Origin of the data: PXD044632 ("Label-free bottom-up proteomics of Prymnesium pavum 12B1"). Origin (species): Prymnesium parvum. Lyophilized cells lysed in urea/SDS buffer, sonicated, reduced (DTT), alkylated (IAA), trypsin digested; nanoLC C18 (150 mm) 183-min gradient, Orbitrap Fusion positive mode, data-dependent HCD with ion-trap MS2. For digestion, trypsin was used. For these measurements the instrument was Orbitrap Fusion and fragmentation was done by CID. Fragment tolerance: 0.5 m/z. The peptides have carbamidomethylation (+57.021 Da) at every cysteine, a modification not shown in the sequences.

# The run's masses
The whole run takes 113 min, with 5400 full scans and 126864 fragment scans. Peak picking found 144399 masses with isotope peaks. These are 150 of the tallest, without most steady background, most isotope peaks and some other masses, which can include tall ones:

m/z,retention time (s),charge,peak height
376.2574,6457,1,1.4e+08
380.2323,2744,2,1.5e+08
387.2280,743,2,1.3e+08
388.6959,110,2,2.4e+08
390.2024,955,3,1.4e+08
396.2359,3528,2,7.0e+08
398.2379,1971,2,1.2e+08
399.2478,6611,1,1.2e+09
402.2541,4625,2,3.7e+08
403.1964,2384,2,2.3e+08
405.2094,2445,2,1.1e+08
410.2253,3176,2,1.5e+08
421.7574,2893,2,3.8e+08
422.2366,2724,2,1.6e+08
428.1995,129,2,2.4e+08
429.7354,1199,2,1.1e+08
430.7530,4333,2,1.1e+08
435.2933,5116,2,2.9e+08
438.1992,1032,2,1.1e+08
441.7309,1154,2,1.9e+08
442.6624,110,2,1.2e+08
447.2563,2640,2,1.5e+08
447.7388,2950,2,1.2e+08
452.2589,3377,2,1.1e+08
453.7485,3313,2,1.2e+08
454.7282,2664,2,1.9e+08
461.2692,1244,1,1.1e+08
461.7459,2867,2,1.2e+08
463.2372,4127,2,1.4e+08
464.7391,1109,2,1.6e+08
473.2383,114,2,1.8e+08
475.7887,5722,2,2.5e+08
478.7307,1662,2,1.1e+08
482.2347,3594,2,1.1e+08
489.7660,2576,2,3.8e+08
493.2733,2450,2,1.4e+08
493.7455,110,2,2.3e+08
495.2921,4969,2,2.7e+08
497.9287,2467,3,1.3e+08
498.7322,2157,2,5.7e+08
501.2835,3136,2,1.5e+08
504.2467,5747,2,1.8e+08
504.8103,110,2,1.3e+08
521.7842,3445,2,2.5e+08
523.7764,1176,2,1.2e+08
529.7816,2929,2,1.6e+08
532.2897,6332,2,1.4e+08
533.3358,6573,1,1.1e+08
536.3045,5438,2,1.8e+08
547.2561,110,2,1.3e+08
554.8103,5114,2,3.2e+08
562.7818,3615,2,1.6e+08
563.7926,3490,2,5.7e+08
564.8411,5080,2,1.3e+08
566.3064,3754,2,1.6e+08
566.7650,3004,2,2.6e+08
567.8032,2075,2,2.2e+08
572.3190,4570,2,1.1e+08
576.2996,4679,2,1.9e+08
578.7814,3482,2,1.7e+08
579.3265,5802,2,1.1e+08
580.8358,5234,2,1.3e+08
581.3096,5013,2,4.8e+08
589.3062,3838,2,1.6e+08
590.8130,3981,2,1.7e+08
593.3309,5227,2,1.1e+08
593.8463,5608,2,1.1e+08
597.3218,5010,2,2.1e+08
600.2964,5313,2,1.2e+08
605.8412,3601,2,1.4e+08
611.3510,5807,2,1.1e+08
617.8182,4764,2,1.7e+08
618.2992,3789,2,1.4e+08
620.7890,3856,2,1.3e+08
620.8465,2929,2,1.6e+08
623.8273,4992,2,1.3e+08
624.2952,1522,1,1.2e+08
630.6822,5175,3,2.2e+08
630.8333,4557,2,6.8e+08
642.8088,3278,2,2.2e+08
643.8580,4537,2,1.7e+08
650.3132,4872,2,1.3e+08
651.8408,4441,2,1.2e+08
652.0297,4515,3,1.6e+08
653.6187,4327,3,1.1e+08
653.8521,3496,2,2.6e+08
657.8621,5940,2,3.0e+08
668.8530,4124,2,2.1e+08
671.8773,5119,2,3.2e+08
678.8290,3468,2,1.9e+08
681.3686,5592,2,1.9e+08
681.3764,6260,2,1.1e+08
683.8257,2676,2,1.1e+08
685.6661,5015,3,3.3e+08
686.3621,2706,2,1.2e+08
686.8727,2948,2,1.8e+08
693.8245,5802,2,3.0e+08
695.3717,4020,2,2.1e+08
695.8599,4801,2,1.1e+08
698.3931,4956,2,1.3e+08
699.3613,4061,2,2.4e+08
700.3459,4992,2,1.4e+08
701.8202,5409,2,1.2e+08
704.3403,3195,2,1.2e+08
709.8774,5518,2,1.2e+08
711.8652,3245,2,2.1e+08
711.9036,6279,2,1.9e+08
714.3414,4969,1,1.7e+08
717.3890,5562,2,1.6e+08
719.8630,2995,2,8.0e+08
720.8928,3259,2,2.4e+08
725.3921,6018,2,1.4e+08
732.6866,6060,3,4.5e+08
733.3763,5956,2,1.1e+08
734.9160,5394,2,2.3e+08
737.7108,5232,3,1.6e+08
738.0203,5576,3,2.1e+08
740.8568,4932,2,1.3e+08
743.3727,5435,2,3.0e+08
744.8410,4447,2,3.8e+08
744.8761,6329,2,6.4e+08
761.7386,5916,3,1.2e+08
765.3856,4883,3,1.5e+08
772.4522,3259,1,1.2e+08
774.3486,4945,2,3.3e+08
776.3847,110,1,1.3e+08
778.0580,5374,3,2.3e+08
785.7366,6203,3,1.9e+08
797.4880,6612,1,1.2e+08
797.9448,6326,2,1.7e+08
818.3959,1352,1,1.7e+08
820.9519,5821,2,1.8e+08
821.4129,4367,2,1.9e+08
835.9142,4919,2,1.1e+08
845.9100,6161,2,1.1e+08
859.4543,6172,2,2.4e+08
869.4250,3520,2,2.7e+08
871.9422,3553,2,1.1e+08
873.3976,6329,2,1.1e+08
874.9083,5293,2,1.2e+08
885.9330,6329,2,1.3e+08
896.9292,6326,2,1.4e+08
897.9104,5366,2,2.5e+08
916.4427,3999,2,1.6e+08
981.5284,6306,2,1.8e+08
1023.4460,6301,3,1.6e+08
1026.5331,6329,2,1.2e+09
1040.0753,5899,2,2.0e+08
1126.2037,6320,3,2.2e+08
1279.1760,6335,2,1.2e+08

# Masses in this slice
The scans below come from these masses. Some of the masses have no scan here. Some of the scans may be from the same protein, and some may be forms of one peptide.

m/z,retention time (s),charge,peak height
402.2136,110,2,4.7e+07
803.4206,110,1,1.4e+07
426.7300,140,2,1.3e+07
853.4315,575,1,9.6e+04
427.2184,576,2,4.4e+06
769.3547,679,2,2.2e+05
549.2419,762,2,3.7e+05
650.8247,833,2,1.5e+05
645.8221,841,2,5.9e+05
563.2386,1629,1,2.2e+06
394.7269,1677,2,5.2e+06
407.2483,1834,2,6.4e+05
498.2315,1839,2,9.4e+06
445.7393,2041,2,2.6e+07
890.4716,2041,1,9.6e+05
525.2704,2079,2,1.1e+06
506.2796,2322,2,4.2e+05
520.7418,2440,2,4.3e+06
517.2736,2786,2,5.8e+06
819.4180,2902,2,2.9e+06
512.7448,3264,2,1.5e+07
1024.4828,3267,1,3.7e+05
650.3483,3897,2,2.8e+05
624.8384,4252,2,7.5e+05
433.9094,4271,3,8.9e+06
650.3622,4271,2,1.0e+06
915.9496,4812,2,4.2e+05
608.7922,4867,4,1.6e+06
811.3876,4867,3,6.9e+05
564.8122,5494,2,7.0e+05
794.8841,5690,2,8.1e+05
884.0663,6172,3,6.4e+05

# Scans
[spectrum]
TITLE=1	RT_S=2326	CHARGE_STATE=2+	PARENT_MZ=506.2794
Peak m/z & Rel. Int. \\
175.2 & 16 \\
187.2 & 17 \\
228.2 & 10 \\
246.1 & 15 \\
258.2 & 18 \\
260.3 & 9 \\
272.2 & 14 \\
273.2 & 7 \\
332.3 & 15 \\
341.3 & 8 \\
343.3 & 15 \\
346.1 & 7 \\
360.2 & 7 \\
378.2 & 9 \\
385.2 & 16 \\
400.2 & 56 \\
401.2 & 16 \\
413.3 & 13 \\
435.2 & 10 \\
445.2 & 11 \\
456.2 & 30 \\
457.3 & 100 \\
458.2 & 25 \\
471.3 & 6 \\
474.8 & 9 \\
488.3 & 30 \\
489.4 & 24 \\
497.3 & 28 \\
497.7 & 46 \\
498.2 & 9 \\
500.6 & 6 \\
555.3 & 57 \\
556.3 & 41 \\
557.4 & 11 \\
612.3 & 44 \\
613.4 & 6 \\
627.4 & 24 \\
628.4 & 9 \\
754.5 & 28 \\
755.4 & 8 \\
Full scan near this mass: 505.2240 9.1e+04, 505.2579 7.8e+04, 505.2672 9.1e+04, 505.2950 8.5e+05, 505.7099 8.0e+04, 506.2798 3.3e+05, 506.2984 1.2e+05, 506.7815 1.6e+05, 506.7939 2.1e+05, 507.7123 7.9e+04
Best candidate: AAELAVGGPAR
How sure: 99%
Peak assignments: 175.2 (y1), 228.2 (y2-H2O), 246.1 (y2), 272.2 (b3), 343.3 (y3), 385.2 (b4), 400.2 (y4), 401.2 (y4+i), 435.2 (y9(2+)), 456.2 (b5), 457.3 (y5), 458.2 (y5+i), 497.7 (prec-H2O(2+)), 555.3 (b6), 556.3 (y6), 557.4 (y6+i), 612.3 (b7), 613.4 (b7+i), 627.4 (y7), 628.4 (y7+i)

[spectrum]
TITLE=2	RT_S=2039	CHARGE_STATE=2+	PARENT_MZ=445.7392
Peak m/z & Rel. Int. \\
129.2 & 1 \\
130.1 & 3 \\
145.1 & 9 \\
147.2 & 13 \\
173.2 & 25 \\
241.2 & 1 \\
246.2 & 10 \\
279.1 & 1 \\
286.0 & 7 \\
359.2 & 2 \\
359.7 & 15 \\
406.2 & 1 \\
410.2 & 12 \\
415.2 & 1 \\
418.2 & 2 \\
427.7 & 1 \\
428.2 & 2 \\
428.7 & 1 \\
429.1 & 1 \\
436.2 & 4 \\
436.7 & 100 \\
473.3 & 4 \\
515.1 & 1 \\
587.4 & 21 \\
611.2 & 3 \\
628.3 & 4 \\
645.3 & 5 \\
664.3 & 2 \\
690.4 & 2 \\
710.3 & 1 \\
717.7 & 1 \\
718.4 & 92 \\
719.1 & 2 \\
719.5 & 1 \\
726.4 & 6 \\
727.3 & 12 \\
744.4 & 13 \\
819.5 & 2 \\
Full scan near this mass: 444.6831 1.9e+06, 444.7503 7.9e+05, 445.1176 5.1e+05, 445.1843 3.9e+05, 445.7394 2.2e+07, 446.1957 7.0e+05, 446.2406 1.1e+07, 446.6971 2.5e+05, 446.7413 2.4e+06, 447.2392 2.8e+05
Best candidate: ATMNNLVK
How sure: 99%
Peak assignments: 130.1 (y1-NH3), 145.1 (a2), 147.2 (y1), 173.2 (b2), 246.2 (y2), 286.0 (b3-H2O), 359.2 (y3), 359.7 (y6(2+)), 410.2 (y7(2+)), 418.2 (b4), 436.7 (prec-H2O(2+)), 473.3 (y4), 587.4 (y5), 628.3 (b6-NH3), 645.3 (b6), 718.4 (y6), 726.4 (b7-H2O), 727.3 (b7-NH3), 744.4 (b7), 819.5 (y7)

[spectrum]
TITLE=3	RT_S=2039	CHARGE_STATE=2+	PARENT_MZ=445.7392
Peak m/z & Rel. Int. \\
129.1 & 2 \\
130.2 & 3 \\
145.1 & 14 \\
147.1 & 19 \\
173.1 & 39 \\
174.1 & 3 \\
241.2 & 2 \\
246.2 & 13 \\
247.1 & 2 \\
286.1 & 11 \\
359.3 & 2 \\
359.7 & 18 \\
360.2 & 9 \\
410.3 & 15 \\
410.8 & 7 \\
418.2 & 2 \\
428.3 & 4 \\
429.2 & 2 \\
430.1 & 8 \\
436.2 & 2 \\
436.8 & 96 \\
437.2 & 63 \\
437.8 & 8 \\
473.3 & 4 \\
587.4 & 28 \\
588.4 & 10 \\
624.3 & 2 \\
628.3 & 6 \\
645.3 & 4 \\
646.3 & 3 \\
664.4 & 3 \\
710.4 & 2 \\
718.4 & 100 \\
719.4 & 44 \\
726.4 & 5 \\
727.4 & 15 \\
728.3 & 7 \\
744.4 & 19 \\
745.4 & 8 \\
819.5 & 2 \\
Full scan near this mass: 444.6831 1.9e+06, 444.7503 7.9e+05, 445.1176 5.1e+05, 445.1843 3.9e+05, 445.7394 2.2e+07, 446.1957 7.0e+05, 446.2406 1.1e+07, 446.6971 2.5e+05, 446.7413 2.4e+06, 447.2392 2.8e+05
The same precursor as scan 2 and at about the same time. Recurring here: scan 2's y2, y3, y4, y5, y6, y6(2+), y7 and y7(2+).
Best candidate: ATMNNLVK
How sure: 99%
Peak assignments: 129.1 (y1-H2O), 130.2 (y1-NH3), 145.1 (a2), 147.1 (y1), 173.1 (b2), 246.2 (y2), 286.1 (b3-H2O), 359.3 (y3), 359.7 (y6(2+)), 410.3 (y7(2+)), 418.2 (b4), 436.8 (prec-H2O(2+)), 473.3 (y4), 587.4 (y5), 588.4 (y5+i), 628.3 (b6-NH3), 645.3 (b6), 718.4 (y6), 719.4 (y6+i), 726.4 (b7-H2O), 727.4 (b7-NH3), 728.3 (b7-NH3+i), 744.4 (b7), 745.4 (b7+i), 819.5 (y7)

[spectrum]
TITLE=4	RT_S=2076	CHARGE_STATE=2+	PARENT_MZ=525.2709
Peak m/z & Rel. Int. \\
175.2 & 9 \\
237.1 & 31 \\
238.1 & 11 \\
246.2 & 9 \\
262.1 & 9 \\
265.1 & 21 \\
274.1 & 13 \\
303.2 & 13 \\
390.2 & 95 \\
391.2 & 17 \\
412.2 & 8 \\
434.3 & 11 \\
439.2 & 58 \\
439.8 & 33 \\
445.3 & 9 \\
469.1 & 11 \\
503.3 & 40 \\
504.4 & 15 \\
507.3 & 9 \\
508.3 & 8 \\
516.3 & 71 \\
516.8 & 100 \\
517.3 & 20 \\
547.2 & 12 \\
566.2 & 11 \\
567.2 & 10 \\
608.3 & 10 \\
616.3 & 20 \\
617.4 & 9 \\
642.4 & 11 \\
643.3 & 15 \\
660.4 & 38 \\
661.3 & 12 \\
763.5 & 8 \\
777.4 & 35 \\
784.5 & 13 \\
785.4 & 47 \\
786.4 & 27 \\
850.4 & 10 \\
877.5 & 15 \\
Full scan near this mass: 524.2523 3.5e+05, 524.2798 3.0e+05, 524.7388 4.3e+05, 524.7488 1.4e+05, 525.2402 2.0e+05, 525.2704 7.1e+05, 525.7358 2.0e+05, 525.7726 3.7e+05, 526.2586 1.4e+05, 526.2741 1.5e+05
Best candidate: TANM[+15.9949]ILSQR
How sure: 99%
Peak assignments: 175.2 (y1), 303.2 (y2), 390.2 (y3), 391.2 (y3+i), 434.3 (b4), 439.2 (y7(2+)), 503.3 (y4), 504.4 (y4+i), 516.3 (prec-H2O(2+)), 547.2 (b5), 616.3 (y5), 617.4 (y5+i), 642.4 (b6-H2O), 643.3 (b6-NH3), 660.4 (b6), 661.3 (b6+i), 763.5 (y6), 877.5 (y7)

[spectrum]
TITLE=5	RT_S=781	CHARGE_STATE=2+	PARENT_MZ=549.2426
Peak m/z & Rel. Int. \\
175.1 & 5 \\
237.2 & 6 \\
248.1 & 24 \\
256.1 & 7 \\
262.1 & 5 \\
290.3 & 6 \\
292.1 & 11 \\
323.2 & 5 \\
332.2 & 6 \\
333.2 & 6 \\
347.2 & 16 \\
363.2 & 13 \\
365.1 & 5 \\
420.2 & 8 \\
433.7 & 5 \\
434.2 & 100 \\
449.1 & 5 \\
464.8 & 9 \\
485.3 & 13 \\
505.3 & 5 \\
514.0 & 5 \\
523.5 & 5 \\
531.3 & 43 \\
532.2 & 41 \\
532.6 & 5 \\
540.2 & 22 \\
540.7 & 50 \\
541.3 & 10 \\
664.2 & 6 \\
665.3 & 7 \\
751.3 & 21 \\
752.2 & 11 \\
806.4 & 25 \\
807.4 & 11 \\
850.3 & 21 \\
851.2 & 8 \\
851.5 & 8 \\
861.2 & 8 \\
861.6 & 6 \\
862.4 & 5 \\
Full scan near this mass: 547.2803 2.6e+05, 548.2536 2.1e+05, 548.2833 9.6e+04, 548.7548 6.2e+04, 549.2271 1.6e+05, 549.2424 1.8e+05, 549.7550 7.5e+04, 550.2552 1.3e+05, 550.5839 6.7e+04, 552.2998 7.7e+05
Best candidate: YQAASDSEAR
How sure: 85%
Peak assignments: 175.1 (y1), 292.1 (b2), 363.2 (b3), 434.2 (b4), 540.7 (prec-H2O(2+)), 664.2 (y6), 806.4 (y8), 807.4 (y8+i)

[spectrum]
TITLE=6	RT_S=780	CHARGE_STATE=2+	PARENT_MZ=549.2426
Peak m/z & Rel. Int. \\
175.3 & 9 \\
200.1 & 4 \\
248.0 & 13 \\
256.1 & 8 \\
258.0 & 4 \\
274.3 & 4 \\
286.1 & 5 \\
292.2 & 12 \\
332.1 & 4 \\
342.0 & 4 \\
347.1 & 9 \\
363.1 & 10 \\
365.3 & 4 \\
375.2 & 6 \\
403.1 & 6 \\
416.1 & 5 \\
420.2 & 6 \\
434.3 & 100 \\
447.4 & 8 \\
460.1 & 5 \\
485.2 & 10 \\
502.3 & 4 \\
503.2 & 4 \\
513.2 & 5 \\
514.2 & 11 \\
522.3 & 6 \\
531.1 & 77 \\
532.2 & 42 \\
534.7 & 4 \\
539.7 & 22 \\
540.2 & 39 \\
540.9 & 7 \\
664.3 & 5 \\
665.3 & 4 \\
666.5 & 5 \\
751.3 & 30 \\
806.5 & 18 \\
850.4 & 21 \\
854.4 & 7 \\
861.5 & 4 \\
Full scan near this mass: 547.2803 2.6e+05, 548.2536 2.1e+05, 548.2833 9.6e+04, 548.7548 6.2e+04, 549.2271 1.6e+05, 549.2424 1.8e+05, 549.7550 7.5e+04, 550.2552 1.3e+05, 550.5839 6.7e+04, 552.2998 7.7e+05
Same precursor as scan 5 and at about the same time. The peaks in common include scan 5's b2, b3, b4, y1, y6 and y8.
Best candidate: YQAASDSEAR
How sure: 90%
Peak assignments: 175.3 (y1), 274.3 (b2-H2O), 292.2 (b2), 363.1 (b3), 375.2 (y3), 434.3 (b4), 503.2 (b5-H2O), 540.2 (prec-H2O(2+)), 664.3 (y6), 806.5 (y8)

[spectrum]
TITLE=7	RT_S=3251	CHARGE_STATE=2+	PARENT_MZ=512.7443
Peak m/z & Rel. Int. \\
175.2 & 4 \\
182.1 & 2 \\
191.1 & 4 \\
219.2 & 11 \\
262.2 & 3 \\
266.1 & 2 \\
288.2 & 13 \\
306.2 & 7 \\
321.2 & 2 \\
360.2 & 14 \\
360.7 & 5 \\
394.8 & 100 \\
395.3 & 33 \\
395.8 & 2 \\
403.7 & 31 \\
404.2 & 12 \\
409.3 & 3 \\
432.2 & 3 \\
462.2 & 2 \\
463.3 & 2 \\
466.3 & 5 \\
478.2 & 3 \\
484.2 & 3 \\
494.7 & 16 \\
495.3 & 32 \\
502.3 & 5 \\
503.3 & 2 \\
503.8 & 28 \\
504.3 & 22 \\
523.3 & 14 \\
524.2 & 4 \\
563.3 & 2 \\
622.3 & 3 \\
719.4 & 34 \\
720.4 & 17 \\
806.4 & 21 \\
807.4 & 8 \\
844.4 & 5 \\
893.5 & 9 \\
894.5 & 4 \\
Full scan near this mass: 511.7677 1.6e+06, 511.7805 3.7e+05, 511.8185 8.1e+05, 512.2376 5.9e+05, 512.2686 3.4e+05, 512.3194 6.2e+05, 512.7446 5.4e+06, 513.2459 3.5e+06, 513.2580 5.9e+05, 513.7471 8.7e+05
Best candidate: MSSPVGGFSR
How sure: 99%
Peak assignments: 175.2 (y1), 191.1 (a2), 219.2 (b2), 262.2 (y2), 288.2 (b3-H2O), 306.2 (b3), 360.2 (y7(2+)), 394.8 (y8-H2O(2+)), 403.7 (y8(2+)), 409.3 (y3), 466.3 (y4), 484.2 (b5-H2O), 502.3 (b5), 503.3 (b5+i), 503.8 (prec-H2O(2+)), 523.3 (y5), 524.2 (y5+i), 622.3 (y6), 719.4 (y7), 720.4 (y7+i), 806.4 (y8), 807.4 (y8+i), 893.5 (y9), 894.5 (y9+i)

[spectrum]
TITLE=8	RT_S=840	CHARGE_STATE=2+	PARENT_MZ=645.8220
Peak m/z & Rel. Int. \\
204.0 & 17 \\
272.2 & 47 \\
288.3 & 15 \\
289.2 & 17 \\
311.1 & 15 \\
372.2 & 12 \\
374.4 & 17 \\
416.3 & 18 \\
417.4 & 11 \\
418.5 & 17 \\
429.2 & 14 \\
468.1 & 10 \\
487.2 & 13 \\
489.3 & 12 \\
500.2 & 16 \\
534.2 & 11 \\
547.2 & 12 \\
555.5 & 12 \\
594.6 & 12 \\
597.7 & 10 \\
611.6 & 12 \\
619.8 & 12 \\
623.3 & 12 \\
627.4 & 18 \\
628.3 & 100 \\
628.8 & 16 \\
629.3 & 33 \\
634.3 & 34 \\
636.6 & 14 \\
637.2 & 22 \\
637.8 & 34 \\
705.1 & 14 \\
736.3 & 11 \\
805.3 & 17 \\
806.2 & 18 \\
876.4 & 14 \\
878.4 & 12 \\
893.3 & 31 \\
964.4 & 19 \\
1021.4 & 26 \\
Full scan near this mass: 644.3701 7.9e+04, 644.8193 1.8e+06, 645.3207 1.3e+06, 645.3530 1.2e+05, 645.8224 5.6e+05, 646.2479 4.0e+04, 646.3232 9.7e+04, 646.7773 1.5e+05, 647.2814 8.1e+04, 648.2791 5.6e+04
Best candidate: no peptide assigned

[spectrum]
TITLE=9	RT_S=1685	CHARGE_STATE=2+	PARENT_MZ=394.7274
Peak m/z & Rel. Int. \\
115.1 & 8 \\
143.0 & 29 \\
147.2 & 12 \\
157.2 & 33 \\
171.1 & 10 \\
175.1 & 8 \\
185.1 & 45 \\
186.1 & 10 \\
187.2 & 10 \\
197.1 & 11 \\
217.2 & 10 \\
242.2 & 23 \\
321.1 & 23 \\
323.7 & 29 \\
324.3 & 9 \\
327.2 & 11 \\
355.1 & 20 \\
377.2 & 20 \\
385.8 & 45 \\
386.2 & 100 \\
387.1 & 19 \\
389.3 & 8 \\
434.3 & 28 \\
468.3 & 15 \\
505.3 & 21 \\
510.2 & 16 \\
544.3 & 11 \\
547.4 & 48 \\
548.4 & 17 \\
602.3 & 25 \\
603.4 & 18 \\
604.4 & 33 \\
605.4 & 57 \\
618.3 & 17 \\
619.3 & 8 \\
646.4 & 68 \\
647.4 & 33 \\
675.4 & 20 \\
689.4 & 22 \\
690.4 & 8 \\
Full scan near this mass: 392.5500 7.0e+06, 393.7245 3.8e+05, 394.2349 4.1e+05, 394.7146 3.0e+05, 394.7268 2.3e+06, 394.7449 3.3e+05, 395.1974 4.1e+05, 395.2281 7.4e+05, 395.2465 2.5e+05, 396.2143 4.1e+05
Best candidate: AVALEASK
How sure: 35%
Alternatives: LGLPSSSK (15%); VAAIMQR (15%)
The evidence is split between these peptides.
Peak assignments (best match): 143.0 (a2), 147.2 (y1), 171.1 (b2), 217.2 (y2-NH3), 242.2 (b3), 355.1 (b4), 386.2 (prec-H2O(2+)), 434.3 (y4), 547.4 (y5), 548.4 (y5+i), 618.3 (y6), 619.3 (y6+i)

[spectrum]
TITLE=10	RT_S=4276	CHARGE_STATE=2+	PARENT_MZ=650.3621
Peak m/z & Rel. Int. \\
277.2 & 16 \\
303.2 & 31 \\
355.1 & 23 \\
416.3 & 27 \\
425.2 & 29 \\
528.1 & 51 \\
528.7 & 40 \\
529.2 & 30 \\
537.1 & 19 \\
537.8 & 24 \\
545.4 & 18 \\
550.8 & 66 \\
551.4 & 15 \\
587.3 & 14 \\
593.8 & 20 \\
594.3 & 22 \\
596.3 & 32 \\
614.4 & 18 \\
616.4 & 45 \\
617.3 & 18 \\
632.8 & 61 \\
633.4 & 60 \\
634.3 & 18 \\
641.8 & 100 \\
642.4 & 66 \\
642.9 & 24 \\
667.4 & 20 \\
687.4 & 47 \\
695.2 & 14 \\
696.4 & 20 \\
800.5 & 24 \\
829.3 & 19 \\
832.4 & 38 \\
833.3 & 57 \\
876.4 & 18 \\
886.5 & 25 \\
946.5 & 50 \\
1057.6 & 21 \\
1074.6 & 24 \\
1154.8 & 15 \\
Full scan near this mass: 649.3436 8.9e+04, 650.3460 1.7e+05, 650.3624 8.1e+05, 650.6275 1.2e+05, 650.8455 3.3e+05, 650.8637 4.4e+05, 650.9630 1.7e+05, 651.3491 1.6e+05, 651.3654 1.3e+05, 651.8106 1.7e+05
Best candidate: LLQIHNGVFMK
How sure: 98%
Peak assignments: 303.2 (b5(2+)), 355.1 (b3), 425.2 (y3), 537.8 (y9(2+)), 587.3 (b5-H2O), 593.8 (y10(2+)), 695.2 (y6), 832.4 (y7)

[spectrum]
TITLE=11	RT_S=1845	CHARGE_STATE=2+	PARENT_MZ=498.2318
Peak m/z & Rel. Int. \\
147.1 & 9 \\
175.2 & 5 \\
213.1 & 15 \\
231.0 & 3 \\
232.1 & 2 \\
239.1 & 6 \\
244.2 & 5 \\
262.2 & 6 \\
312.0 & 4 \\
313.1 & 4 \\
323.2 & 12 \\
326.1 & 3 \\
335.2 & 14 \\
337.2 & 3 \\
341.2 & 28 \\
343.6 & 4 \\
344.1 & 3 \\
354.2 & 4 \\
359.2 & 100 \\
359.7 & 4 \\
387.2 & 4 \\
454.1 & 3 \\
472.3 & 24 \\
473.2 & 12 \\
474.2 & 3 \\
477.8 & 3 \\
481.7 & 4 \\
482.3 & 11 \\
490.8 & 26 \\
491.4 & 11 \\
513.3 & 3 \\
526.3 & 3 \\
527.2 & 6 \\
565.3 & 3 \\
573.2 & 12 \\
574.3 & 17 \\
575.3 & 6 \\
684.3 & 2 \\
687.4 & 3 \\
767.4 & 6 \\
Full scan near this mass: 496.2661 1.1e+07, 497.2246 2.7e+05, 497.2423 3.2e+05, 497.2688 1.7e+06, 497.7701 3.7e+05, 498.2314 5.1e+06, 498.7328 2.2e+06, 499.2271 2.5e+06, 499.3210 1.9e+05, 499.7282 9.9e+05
Best candidate: no peptide assigned

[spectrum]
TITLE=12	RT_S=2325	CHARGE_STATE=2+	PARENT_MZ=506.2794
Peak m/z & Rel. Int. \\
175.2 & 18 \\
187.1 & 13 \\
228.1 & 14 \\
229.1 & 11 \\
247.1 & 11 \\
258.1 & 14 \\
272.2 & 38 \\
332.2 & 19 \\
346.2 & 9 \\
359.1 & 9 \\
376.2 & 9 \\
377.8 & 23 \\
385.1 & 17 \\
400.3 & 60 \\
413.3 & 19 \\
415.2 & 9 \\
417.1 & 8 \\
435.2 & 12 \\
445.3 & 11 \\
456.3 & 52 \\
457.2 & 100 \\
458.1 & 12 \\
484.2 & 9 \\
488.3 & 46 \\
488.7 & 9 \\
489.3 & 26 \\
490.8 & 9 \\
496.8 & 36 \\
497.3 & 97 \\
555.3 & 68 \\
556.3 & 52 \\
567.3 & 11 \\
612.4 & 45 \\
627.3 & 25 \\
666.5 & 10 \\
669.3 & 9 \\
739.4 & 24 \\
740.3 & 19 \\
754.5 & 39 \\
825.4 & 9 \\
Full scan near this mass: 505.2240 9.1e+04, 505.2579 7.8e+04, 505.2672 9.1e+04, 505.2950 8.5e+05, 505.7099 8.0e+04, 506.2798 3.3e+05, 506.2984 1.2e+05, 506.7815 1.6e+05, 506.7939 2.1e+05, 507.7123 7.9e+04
The same precursor as scan 1 and at about the same time. The peaks in common include that scan's b5, b6, b7, y1, y4, y5, y6 and y7.
Best candidate: AAELAVGGPAR
How sure: 99%
Peak assignments: 175.2 (y1), 228.1 (y2-H2O), 272.2 (b3), 385.1 (b4), 400.3 (y4), 456.3 (b5), 457.2 (y5), 458.1 (y5+i), 497.3 (prec-H2O(2+)), 555.3 (b6), 556.3 (y6), 612.4 (b7), 627.3 (y7), 669.3 (b8)

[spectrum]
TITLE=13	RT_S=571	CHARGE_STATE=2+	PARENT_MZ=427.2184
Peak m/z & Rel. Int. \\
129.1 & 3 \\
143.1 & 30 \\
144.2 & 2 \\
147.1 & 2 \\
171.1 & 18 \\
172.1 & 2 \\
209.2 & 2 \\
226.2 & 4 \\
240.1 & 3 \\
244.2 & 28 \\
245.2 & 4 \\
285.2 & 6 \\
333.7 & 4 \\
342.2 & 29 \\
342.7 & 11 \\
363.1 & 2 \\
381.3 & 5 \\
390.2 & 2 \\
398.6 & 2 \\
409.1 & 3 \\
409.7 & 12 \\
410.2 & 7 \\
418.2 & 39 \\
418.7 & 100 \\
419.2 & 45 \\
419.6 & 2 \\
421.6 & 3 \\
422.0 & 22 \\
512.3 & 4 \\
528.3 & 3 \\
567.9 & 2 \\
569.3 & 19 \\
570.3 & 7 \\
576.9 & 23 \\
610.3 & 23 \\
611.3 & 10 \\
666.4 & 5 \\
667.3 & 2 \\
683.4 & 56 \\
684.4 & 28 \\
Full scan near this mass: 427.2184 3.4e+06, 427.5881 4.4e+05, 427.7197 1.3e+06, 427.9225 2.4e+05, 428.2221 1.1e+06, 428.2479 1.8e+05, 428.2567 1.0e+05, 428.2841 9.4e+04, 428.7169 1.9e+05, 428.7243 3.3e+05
Best candidate: GINGMHPK
How sure: 99%
Peak assignments: 129.1 (y1-H2O), 143.1 (a2), 147.1 (y1), 171.1 (b2), 226.2 (y2-H2O), 244.2 (y2), 285.2 (b3), 342.2 (b4), 381.3 (y3), 418.7 (prec-H2O(2+)), 419.2 (prec-NH3(2+)), 512.3 (y4), 569.3 (y5), 570.3 (y5+i), 610.3 (b6), 611.3 (b6+i), 666.4 (y6-NH3), 667.3 (y6-NH3+i), 683.4 (y6), 684.4 (y6+i)

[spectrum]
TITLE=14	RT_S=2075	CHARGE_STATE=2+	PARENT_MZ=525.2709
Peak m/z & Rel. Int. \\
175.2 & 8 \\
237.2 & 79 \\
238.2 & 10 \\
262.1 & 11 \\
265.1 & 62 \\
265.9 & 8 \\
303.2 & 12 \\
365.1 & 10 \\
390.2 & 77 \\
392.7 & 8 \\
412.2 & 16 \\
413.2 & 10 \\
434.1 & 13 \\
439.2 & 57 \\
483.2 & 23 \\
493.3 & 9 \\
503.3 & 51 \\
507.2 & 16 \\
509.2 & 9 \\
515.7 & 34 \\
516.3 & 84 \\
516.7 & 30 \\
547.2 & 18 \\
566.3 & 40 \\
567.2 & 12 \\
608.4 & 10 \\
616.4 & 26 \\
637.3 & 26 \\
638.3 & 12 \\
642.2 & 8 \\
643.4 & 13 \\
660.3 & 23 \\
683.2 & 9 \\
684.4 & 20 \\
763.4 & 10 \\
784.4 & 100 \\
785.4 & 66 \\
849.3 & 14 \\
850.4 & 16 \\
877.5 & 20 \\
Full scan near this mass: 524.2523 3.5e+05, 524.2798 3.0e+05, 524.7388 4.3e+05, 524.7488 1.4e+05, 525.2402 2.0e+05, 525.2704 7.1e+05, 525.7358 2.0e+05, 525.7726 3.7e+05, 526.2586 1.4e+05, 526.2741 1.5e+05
The same precursor as scan 4 and at about the same time. The peaks in common include scan 4's y1, y2, y3, y4, y5, y6, y7 and y7(2+).
Best candidate: TANM[+15.9949]ILSQR
How sure: 99%
Peak assignments: 175.2 (y1), 303.2 (y2), 390.2 (y3), 434.1 (b4), 439.2 (y7(2+)), 503.3 (y4), 516.3 (prec-H2O(2+)), 547.2 (b5), 616.4 (y5), 642.2 (b6-H2O), 643.4 (b6-NH3), 660.3 (b6), 763.4 (y6), 877.5 (y7)

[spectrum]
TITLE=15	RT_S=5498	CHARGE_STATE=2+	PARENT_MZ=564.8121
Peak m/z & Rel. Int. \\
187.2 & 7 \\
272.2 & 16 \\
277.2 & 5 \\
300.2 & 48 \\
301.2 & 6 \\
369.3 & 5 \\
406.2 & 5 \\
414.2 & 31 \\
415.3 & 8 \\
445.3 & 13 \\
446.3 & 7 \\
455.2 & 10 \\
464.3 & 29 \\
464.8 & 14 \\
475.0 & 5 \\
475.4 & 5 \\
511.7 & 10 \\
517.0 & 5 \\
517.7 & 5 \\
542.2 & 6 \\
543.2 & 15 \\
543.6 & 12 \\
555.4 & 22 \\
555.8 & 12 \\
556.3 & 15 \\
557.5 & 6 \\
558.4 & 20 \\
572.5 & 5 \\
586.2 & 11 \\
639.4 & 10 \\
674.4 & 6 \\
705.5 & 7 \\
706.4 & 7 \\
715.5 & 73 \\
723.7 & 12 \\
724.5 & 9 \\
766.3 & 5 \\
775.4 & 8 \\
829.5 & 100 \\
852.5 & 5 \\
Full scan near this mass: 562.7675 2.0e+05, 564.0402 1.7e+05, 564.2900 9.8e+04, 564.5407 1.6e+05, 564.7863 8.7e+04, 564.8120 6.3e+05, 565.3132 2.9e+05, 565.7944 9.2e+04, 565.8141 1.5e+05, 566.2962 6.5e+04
Best candidate: LWNPVLQMK
How sure: 99%
Peak assignments: 272.2 (a2), 300.2 (b2), 406.2 (y3), 414.2 (b3), 555.8 (prec-H2O(2+)), 705.5 (b6-H2O), 706.4 (b6-NH3), 715.5 (y6), 829.5 (y7)

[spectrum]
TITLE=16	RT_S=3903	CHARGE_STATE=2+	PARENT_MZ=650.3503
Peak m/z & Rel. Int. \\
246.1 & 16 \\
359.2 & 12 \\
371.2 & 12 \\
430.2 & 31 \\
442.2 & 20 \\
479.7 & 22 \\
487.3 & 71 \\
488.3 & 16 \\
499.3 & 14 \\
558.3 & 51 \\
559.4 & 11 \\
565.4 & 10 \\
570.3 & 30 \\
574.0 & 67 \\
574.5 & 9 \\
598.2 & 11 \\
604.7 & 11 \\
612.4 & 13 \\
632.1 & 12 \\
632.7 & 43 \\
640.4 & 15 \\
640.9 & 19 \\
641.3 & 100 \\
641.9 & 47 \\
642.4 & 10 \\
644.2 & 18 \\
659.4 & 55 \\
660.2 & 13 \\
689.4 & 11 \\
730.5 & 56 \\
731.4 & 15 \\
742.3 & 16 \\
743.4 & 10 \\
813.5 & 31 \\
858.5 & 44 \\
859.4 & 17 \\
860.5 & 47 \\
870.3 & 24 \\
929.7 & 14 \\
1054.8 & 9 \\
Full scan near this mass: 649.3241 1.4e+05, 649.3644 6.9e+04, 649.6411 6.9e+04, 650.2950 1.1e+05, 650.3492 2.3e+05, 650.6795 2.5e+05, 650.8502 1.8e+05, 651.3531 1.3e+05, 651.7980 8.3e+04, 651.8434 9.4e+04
Best candidate: AALDAGAATAGALAR
How sure: 99%
Peak assignments: 246.1 (y2), 359.2 (y3), 371.2 (b4), 430.2 (y4), 442.2 (b5), 487.3 (y5), 488.3 (y5+i), 499.3 (b6), 558.3 (y6), 559.4 (y6+i), 570.3 (b7), 659.4 (y7), 660.2 (y7+i), 730.5 (y8), 731.4 (y8+i), 742.3 (b9), 813.5 (b10), 858.5 (y10), 859.4 (y10+i), 870.3 (b11)

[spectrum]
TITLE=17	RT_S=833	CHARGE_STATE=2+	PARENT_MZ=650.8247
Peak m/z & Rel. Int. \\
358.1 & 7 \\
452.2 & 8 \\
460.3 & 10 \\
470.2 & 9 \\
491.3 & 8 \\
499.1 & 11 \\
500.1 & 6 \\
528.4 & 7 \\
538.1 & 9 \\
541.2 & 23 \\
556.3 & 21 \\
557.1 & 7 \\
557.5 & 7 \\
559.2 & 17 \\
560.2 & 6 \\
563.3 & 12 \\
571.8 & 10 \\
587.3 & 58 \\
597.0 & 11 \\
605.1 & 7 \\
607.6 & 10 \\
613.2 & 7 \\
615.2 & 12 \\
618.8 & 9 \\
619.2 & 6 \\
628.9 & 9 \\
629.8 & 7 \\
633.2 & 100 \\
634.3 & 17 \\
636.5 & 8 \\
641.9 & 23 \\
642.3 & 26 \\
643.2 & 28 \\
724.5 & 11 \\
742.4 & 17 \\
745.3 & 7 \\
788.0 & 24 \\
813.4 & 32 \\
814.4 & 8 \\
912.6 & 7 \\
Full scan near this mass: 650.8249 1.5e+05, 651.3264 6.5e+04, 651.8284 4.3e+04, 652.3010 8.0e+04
Best candidate: SATEVAVSGSQHK
How sure: 99%
Peak assignments: 460.3 (a5), 470.2 (b5-H2O), 499.1 (y4), 538.1 (y5-H2O), 541.2 (b6-H2O), 556.3 (y5), 557.1 (y5+i), 559.2 (b6), 560.2 (b6+i), 571.8 (y11(2+)), 607.6 (y12(2+)), 641.9 (prec-H2O(2+)), 643.2 (y6), 742.4 (y7), 745.3 (b8), 813.4 (y8), 814.4 (y8+i), 912.6 (y9)

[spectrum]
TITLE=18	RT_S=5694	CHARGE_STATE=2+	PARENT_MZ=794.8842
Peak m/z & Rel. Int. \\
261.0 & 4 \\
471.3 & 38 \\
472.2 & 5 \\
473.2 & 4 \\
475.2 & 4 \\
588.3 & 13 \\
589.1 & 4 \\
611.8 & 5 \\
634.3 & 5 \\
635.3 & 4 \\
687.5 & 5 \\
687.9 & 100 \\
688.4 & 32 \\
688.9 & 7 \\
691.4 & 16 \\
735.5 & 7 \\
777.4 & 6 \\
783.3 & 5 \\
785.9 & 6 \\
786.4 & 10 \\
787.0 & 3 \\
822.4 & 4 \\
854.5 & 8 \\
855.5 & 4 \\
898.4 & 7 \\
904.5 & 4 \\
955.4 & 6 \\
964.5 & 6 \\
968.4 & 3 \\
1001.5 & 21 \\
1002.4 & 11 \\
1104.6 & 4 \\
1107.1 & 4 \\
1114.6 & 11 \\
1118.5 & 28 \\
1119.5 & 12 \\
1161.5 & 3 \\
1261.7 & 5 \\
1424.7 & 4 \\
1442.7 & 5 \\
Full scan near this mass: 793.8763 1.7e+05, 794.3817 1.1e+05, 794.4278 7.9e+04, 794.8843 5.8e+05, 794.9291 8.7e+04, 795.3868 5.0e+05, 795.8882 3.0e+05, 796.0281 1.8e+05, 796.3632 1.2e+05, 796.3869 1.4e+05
Best candidate: VDPYIM[+15.9949]YGYPNLK
How sure: 99%
Peak assignments: 471.3 (y4), 472.2 (y4+i), 475.2 (b4), 588.3 (b5), 589.1 (b5+i), 634.3 (y5), 687.9 (y11(2+)), 691.4 (y6), 735.5 (b6), 785.9 (prec-H2O(2+)), 854.5 (y7), 855.5 (y7+i), 898.4 (b7), 955.4 (b8), 1001.5 (y8), 1002.4 (y8+i), 1114.6 (y9), 1118.5 (b9), 1119.5 (b9+i), 1424.7 (b12-H2O), 1442.7 (b12)

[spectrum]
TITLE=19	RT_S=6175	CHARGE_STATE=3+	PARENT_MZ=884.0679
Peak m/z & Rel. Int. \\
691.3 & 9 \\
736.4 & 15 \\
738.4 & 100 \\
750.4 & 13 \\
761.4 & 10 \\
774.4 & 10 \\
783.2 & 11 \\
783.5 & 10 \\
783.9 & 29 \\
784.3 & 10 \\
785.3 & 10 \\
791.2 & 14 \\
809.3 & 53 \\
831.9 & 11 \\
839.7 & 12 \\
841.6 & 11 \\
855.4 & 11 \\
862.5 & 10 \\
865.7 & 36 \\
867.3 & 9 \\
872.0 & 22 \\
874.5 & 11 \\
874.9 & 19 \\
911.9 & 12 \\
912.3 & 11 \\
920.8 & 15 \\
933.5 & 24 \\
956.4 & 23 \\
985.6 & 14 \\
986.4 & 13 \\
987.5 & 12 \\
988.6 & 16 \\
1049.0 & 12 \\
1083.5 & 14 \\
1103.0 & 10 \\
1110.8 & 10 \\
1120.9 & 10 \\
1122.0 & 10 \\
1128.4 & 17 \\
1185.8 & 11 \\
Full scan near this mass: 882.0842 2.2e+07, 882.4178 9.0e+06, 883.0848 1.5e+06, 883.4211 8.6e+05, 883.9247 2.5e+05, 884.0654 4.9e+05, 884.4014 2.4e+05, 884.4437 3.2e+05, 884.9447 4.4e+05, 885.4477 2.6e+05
Best candidate: FLFTSSTACLGPVADDSAAPDDYTK selected as M+1
How sure: 90%
Peak assignments: 691.3 (b13(2+)), 738.4 (y6), 761.4 (y15(2+)), 809.3 (y7), 855.4 (b8), 920.8 (b18(2+)), 933.5 (y18(2+)), 956.4 (b19(2+)), 1128.4 (b10)

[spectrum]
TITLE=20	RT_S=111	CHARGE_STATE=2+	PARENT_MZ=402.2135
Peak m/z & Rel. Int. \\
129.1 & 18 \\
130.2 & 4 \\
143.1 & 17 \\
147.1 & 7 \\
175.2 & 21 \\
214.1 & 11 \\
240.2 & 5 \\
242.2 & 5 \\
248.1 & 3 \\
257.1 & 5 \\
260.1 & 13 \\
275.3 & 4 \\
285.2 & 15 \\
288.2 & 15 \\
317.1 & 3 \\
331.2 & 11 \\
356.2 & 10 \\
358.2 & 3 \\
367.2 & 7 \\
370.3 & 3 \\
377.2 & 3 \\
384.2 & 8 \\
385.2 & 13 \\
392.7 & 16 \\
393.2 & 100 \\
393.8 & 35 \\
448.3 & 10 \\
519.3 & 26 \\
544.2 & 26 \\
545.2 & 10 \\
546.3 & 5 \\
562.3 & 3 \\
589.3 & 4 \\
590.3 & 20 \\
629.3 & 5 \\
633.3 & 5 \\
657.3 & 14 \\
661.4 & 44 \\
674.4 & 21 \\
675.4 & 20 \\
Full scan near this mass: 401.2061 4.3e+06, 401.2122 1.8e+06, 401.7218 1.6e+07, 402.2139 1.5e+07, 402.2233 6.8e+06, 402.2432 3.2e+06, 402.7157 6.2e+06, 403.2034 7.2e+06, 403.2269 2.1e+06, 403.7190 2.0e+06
Best candidate: AAAAAAETK
How sure: 99%
Peak assignments: 129.1 (y1-H2O), 143.1 (b2), 147.1 (y1), 214.1 (b3), 248.1 (y2), 257.1 (a4), 260.1 (y5(2+)), 285.2 (b4), 331.2 (y7(2+)), 356.2 (b5), 377.2 (y3), 393.2 (prec-H2O(2+)), 448.3 (y4), 519.3 (y5), 590.3 (y6), 629.3 (a8), 657.3 (b8), 661.4 (y7)

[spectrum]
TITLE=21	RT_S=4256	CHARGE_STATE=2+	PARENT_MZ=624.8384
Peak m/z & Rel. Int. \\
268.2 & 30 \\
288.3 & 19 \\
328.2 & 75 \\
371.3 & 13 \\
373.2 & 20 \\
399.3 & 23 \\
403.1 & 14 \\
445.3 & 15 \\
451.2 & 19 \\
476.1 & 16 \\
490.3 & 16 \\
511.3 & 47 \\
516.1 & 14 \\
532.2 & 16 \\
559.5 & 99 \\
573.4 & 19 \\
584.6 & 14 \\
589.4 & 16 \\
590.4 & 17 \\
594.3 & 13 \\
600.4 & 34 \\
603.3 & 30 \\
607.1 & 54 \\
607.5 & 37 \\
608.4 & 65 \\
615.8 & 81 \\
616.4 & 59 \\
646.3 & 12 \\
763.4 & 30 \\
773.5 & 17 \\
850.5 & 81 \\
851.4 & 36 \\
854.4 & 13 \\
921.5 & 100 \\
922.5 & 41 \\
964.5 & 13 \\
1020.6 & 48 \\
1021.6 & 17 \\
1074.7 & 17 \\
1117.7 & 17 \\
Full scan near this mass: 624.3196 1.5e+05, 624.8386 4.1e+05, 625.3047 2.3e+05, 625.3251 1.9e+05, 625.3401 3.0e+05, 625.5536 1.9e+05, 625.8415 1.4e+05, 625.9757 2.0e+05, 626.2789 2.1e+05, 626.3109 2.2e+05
Best candidate: MPVASYQVVVR
How sure: 99%
Peak assignments: 328.2 (b3), 371.3 (a4), 373.2 (y3), 399.3 (b4), 511.3 (y9(2+)), 559.5 (y10(2+)), 600.4 (y5), 615.8 (prec-H2O(2+)), 763.4 (y6), 850.5 (y7), 851.4 (y7+i), 921.5 (y8), 922.5 (y8+i), 1020.6 (y9), 1021.6 (y9+i), 1074.7 (b10), 1117.7 (y10)

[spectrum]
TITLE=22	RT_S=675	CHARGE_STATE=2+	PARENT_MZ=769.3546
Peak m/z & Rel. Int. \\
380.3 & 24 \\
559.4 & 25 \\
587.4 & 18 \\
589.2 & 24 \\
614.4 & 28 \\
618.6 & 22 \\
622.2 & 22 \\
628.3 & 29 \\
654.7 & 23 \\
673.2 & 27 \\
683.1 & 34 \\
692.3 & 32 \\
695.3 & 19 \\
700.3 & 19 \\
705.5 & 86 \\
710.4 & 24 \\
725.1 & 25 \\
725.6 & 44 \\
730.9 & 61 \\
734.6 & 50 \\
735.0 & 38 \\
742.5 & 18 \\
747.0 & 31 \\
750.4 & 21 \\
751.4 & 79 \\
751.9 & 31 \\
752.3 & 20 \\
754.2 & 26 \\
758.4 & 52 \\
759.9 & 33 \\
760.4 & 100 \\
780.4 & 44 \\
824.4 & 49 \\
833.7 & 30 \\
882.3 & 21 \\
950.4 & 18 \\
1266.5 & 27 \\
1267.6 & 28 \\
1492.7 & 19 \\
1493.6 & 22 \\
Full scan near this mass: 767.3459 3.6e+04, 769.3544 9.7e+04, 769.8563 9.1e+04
Best candidate: unidentified

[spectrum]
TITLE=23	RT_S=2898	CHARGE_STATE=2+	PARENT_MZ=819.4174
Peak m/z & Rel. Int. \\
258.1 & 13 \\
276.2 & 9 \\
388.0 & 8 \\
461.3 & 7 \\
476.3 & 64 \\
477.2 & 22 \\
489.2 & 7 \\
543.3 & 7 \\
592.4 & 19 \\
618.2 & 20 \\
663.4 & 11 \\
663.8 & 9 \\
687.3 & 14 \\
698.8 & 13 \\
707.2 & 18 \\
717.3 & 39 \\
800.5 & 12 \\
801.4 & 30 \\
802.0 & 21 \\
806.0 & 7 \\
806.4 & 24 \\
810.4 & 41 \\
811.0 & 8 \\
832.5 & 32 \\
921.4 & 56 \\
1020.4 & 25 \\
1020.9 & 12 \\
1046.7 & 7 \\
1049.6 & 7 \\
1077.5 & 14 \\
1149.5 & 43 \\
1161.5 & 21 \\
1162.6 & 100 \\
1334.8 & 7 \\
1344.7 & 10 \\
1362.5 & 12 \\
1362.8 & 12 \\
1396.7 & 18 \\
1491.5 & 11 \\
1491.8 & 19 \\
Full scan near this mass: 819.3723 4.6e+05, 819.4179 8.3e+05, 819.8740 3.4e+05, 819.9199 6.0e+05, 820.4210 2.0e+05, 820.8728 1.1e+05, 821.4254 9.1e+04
Best candidate: not identified

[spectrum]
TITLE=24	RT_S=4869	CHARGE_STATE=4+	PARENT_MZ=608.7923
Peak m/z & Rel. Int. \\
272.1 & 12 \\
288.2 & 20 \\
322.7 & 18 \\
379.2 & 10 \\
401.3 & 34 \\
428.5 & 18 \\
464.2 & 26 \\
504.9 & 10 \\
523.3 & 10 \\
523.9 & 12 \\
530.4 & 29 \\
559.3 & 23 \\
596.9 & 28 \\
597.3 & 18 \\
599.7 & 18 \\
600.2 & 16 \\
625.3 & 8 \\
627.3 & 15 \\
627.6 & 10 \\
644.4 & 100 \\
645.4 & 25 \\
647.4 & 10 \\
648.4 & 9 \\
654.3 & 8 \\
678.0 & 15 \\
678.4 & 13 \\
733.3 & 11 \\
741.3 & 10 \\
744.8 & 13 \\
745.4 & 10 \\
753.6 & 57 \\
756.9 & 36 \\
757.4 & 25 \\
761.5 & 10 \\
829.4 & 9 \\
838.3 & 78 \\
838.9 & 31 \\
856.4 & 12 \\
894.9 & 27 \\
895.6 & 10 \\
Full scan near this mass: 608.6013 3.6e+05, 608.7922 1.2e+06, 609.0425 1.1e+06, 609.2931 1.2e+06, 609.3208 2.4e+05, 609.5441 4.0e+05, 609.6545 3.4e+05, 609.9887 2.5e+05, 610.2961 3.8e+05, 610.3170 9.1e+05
Best candidate: NHFVEGGDAGNREEYINELIR
How sure: 99%
Peak assignments: 288.2 (y2), 322.7 (y5(2+)), 379.2 (y6(2+)), 401.3 (y3), 464.2 (b9(2+)), 530.4 (y4), 627.3 (b5), 644.4 (y5), 645.4 (y5+i), 753.6 (y12(2+)), 756.9 (b14(2+)), 757.4 (y6), 829.4 (b15-H2O(2+)), 838.9 (b15(2+)), 856.4 (b8)

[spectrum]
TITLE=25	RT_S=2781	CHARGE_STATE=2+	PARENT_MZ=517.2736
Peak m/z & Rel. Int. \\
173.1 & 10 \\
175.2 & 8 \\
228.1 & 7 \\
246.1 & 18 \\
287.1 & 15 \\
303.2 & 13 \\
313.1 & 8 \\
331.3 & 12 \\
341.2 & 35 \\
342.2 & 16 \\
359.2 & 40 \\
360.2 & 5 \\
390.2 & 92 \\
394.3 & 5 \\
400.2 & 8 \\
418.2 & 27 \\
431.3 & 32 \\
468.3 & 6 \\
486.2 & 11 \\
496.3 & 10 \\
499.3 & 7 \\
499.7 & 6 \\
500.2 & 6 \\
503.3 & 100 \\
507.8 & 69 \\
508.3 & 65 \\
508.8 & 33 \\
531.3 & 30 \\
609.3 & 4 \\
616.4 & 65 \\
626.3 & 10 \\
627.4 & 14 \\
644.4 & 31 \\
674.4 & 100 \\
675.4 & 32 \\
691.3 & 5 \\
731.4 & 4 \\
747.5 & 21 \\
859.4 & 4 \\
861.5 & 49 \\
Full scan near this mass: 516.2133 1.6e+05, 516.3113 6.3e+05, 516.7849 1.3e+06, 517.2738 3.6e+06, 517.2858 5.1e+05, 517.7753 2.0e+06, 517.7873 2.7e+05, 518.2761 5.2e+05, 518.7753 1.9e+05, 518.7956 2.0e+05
Relative to scan 4, this peptide measures about 15.99 Da lighter. Shared peaks include scan 4's y1, y2, y3, y4 and y5. Moved by the same mass: scan 4's b4 to 418.2, b5 to 531.3, b6 to 644.4, y6 to 747.5, y7 to 861.5.
Best candidate: TANMILSQR
How sure: 99%
Peak assignments: 173.1 (b2), 175.2 (y1), 287.1 (b3), 303.2 (y2), 390.2 (y3), 400.2 (b4-H2O), 418.2 (b4), 431.3 (y7(2+)), 503.3 (y4), 507.8 (prec-H2O(2+)), 531.3 (b5), 616.4 (y5), 626.3 (b6-H2O), 627.4 (b6-NH3), 644.4 (b6), 731.4 (b7), 747.5 (y6), 859.4 (b8), 861.5 (y7)

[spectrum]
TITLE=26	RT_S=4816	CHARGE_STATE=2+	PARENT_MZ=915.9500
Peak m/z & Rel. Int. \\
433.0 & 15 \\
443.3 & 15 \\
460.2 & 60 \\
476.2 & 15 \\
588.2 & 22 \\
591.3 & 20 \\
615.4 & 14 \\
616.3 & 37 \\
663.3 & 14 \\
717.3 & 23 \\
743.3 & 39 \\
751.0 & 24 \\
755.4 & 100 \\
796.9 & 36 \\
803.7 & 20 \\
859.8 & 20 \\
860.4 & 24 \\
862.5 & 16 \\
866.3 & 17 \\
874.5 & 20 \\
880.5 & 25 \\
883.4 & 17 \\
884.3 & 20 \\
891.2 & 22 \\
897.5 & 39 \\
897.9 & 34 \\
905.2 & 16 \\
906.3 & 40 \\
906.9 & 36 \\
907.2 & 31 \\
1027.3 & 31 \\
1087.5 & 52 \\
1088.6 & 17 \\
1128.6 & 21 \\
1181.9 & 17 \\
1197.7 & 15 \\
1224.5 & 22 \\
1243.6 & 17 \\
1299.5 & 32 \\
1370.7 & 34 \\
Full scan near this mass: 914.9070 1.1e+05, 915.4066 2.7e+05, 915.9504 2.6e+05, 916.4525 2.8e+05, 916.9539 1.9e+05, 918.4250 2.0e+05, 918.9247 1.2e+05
Best candidate: YGTPIGGGTFYTGVANQK
How sure: 90%
Peak assignments: 460.2 (y4), 616.3 (y6), 717.3 (y7), 755.4 (y15(2+)), 862.5 (y8-H2O), 880.5 (y8), 906.9 (prec-H2O(2+)), 1027.3 (y9), 1128.6 (y10), 1224.5 (y12-H2O), 1299.5 (y13)

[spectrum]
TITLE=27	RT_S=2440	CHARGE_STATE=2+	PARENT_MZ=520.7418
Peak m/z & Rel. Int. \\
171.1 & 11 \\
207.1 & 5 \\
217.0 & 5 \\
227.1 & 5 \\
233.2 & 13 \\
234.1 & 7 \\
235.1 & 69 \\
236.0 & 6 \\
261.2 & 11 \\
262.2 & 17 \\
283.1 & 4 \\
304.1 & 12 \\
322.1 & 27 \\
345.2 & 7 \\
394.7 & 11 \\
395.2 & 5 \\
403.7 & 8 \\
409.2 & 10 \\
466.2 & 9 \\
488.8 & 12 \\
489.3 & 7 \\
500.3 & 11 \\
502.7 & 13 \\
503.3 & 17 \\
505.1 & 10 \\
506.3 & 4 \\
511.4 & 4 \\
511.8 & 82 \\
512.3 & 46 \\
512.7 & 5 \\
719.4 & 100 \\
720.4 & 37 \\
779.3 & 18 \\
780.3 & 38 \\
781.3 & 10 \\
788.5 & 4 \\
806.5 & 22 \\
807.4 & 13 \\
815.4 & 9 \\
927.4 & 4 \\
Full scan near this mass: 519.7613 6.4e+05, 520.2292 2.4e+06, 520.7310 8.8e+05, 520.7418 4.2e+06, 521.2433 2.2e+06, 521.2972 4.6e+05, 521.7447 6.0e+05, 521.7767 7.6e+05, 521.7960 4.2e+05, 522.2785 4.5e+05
Against scan 7, the neutral mass is about 16.00 Da heavier. The peaks in common include that scan's y2, y3, y4, y7, y8 and y8(2+). Shifted by that mass: that scan's b2 to 235.1, b3 to 322.1.
Best candidate: M[+15.9949]SSPVGGFSR
How sure: 99%
Peak assignments: 207.1 (a2), 217.0 (b2-H2O), 235.1 (b2), 262.2 (y2), 304.1 (b3-H2O), 322.1 (b3), 394.7 (y8-H2O(2+)), 403.7 (y8(2+)), 409.2 (y3), 466.2 (y4), 500.3 (b5-H2O), 511.8 (prec-H2O(2+)), 719.4 (y7), 720.4 (y7+i), 779.3 (b8), 788.5 (y8-H2O), 806.5 (y8), 807.4 (y8+i)

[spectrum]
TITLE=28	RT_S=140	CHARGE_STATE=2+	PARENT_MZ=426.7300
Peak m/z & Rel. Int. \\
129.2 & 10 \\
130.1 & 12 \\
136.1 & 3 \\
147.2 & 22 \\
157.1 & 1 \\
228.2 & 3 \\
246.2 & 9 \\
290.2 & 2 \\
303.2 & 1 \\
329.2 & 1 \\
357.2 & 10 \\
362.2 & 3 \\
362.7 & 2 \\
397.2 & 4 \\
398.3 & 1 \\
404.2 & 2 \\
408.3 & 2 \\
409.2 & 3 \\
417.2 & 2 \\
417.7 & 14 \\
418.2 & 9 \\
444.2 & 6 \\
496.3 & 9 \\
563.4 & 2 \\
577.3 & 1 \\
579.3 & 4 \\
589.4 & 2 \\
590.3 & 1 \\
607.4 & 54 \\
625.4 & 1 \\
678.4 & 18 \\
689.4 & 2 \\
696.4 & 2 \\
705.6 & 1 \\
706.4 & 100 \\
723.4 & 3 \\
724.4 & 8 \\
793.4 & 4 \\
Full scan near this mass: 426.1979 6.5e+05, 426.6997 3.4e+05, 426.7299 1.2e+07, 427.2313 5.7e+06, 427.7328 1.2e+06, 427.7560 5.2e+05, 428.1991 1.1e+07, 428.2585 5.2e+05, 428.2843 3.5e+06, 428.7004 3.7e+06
Best candidate: RAESYVK
How sure: 99%
Peak assignments: 129.2 (a1 or y1-H2O), 130.1 (y1-NH3), 136.1 (Imm-Y), 147.2 (y1), 246.2 (y2), 329.2 (a3), 357.2 (b3), 409.2 (y3), 417.7 (prec-H2O(2+)), 444.2 (b4), 496.3 (y4), 579.3 (a5), 589.4 (b5-H2O), 607.4 (b5), 678.4 (y6-H2O or a6), 689.4 (b6-NH3), 696.4 (y6), 706.4 (b6)

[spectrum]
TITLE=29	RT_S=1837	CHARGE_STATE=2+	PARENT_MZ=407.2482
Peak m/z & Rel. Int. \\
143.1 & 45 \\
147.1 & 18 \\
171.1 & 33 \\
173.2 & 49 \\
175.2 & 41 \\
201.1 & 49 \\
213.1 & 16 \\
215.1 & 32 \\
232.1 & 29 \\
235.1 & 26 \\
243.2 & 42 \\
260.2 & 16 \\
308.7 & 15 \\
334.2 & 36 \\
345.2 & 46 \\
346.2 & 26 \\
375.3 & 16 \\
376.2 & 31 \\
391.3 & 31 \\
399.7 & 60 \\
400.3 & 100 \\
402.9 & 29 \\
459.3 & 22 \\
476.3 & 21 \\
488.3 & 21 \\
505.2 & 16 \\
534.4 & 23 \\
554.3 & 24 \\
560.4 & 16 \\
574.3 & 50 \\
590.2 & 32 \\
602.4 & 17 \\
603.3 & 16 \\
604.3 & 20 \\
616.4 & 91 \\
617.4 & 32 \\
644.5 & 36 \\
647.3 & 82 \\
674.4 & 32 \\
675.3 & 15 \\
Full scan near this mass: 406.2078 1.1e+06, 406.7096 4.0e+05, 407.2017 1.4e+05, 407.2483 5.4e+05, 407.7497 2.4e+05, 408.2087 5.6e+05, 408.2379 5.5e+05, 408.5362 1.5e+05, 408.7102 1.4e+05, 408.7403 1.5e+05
Best candidate: unknown

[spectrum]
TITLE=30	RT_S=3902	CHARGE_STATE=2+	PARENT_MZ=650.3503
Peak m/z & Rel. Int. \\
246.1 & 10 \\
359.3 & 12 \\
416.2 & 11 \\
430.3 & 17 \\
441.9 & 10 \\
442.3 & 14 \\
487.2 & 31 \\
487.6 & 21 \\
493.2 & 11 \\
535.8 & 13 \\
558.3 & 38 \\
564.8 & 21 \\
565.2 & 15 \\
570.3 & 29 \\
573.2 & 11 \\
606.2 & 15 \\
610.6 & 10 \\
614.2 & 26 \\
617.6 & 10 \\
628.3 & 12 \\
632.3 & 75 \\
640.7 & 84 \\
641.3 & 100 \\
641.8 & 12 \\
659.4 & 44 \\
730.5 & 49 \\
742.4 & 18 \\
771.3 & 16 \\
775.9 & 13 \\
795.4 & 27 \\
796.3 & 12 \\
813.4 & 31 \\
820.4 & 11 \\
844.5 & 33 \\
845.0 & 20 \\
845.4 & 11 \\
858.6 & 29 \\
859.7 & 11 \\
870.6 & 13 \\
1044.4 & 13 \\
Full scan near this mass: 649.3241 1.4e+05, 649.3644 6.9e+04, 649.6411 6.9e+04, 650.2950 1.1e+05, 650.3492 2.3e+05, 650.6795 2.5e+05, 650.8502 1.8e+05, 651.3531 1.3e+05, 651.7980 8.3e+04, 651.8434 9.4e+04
Same precursor as scan 16 and at about the same time. Shared peaks include scan 16's y2, y3, y4, y5, y6, y7, y8 and y10.
Best candidate: AALDAGAATAGALAR
How sure: 99%
Peak assignments: 246.1 (y2), 359.3 (y3), 430.3 (y4), 442.3 (b5), 487.2 (y5), 558.3 (y6), 570.3 (b7), 659.4 (y7), 730.5 (y8), 742.4 (b9), 795.4 (b10-H2O), 796.3 (b10-H2O+i), 813.4 (b10), 858.6 (y10), 859.7 (y10+i), 870.6 (b11)

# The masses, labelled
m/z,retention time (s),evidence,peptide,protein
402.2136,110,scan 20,AAAAAAETK,60S ribosomal protein L7 (A0AB34IG56)
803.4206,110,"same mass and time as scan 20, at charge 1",AAAAAAETK,60S ribosomal protein L7 (A0AB34IG56)
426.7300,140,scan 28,RAESYVK,60S ribosomal protein L7 (A0AB34IG56)
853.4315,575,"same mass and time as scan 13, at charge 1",GINGMHPK,60S ribosomal protein L7 (A0AB34IG56)
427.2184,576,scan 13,GINGMHPK,60S ribosomal protein L7 (A0AB34IG56)
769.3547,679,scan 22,not assigned,-
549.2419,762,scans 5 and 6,YQAASDSEAR,C2 domain-containing protein (A0AB34J496)
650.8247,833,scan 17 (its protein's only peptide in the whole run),SATEVAVSGSQHK,KANL3/Tex30 alpha/beta hydrolase-like domain-containing protein (A0AB34J3E6) (rests on one peptide)
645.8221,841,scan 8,not assigned,-
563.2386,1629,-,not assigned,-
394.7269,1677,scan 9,AVALEASK (only a guess),"Tetratricopeptide repeat protein 38 (A0AB34JY49), if the peptide is right"
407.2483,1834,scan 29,not assigned,-
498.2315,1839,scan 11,not assigned,-
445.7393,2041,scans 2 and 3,ATMNNLVK,60S ribosomal protein L7 (A0AB34IG56)
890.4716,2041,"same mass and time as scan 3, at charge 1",ATMNNLVK,60S ribosomal protein L7 (A0AB34IG56)
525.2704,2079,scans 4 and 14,TANM[+15.9949]ILSQR,HIG1 domain-containing protein (A0AB34KCE9)
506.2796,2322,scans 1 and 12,AAELAVGGPAR,Tetratricopeptide repeat protein 38 (A0AB34JY49)
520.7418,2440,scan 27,M[+15.9949]SSPVGGFSR,60S ribosomal protein L7 (A0AB34IG56)
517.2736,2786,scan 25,TANMILSQR,HIG1 domain-containing protein (A0AB34KCE9)
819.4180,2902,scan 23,not assigned,-
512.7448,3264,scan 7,MSSPVGGFSR,60S ribosomal protein L7 (A0AB34IG56)
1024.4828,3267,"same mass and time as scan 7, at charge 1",MSSPVGGFSR,60S ribosomal protein L7 (A0AB34IG56)
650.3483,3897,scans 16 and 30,AALDAGAATAGALAR,C2 domain-containing protein (A0AB34J496)
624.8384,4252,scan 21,MPVASYQVVVR,NAD-dependent epimerase/dehydratase domain-containing protein (A0AB34JD28)
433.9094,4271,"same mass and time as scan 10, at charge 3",LLQIHNGVFMK,60S ribosomal protein L7 (A0AB34IG56)
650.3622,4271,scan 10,LLQIHNGVFMK,60S ribosomal protein L7 (A0AB34IG56)
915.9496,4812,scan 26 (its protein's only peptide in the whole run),YGTPIGGGTFYTGVANQK,EF-hand domain-containing protein (A0AB34J039) (rests on one peptide)
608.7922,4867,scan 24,NHFVEGGDAGNREEYINELIR,60S ribosomal protein L7 (A0AB34IG56)
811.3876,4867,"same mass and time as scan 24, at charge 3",NHFVEGGDAGNREEYINELIR,60S ribosomal protein L7 (A0AB34IG56)
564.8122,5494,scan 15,LWNPVLQMK,NAD-dependent epimerase/dehydratase domain-containing protein (A0AB34JD28)
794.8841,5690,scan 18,VDPYIM[+15.9949]YGYPNLK,60S ribosomal protein L7 (A0AB34IG56)
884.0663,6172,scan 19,FLFTSSTACLGPVADDSAAPDDYTK selected as M+1,NAD-dependent epimerase/dehydratase domain-containing protein (A0AB34JD28)

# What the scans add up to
- Scans 2, 3, 7, 10, 13, 18, 20, 24, 27 and 28: 8 peptides of 60S ribosomal protein L7 (AB1Y20_013660, A0AB34IG56). These scans cover residues 24-32, 43-49, 87-94, 104-114, 118-138, 206-215 and 218-238 of its 241 residues.
- Scans 5, 6, 16 and 30: 2 peptides of C2 domain-containing protein (AB1Y20_005430, A0AB34J496). These scans cover residues 419-433 and 649-658 of its 768 residues.
- Scans 15, 19 and 21: 3 peptides of NAD-dependent epimerase/dehydratase domain-containing protein (AB1Y20_022982, A0AB34JD28). These scans cover residues 27-35, 129-153 and 228-238 of its 349 residues.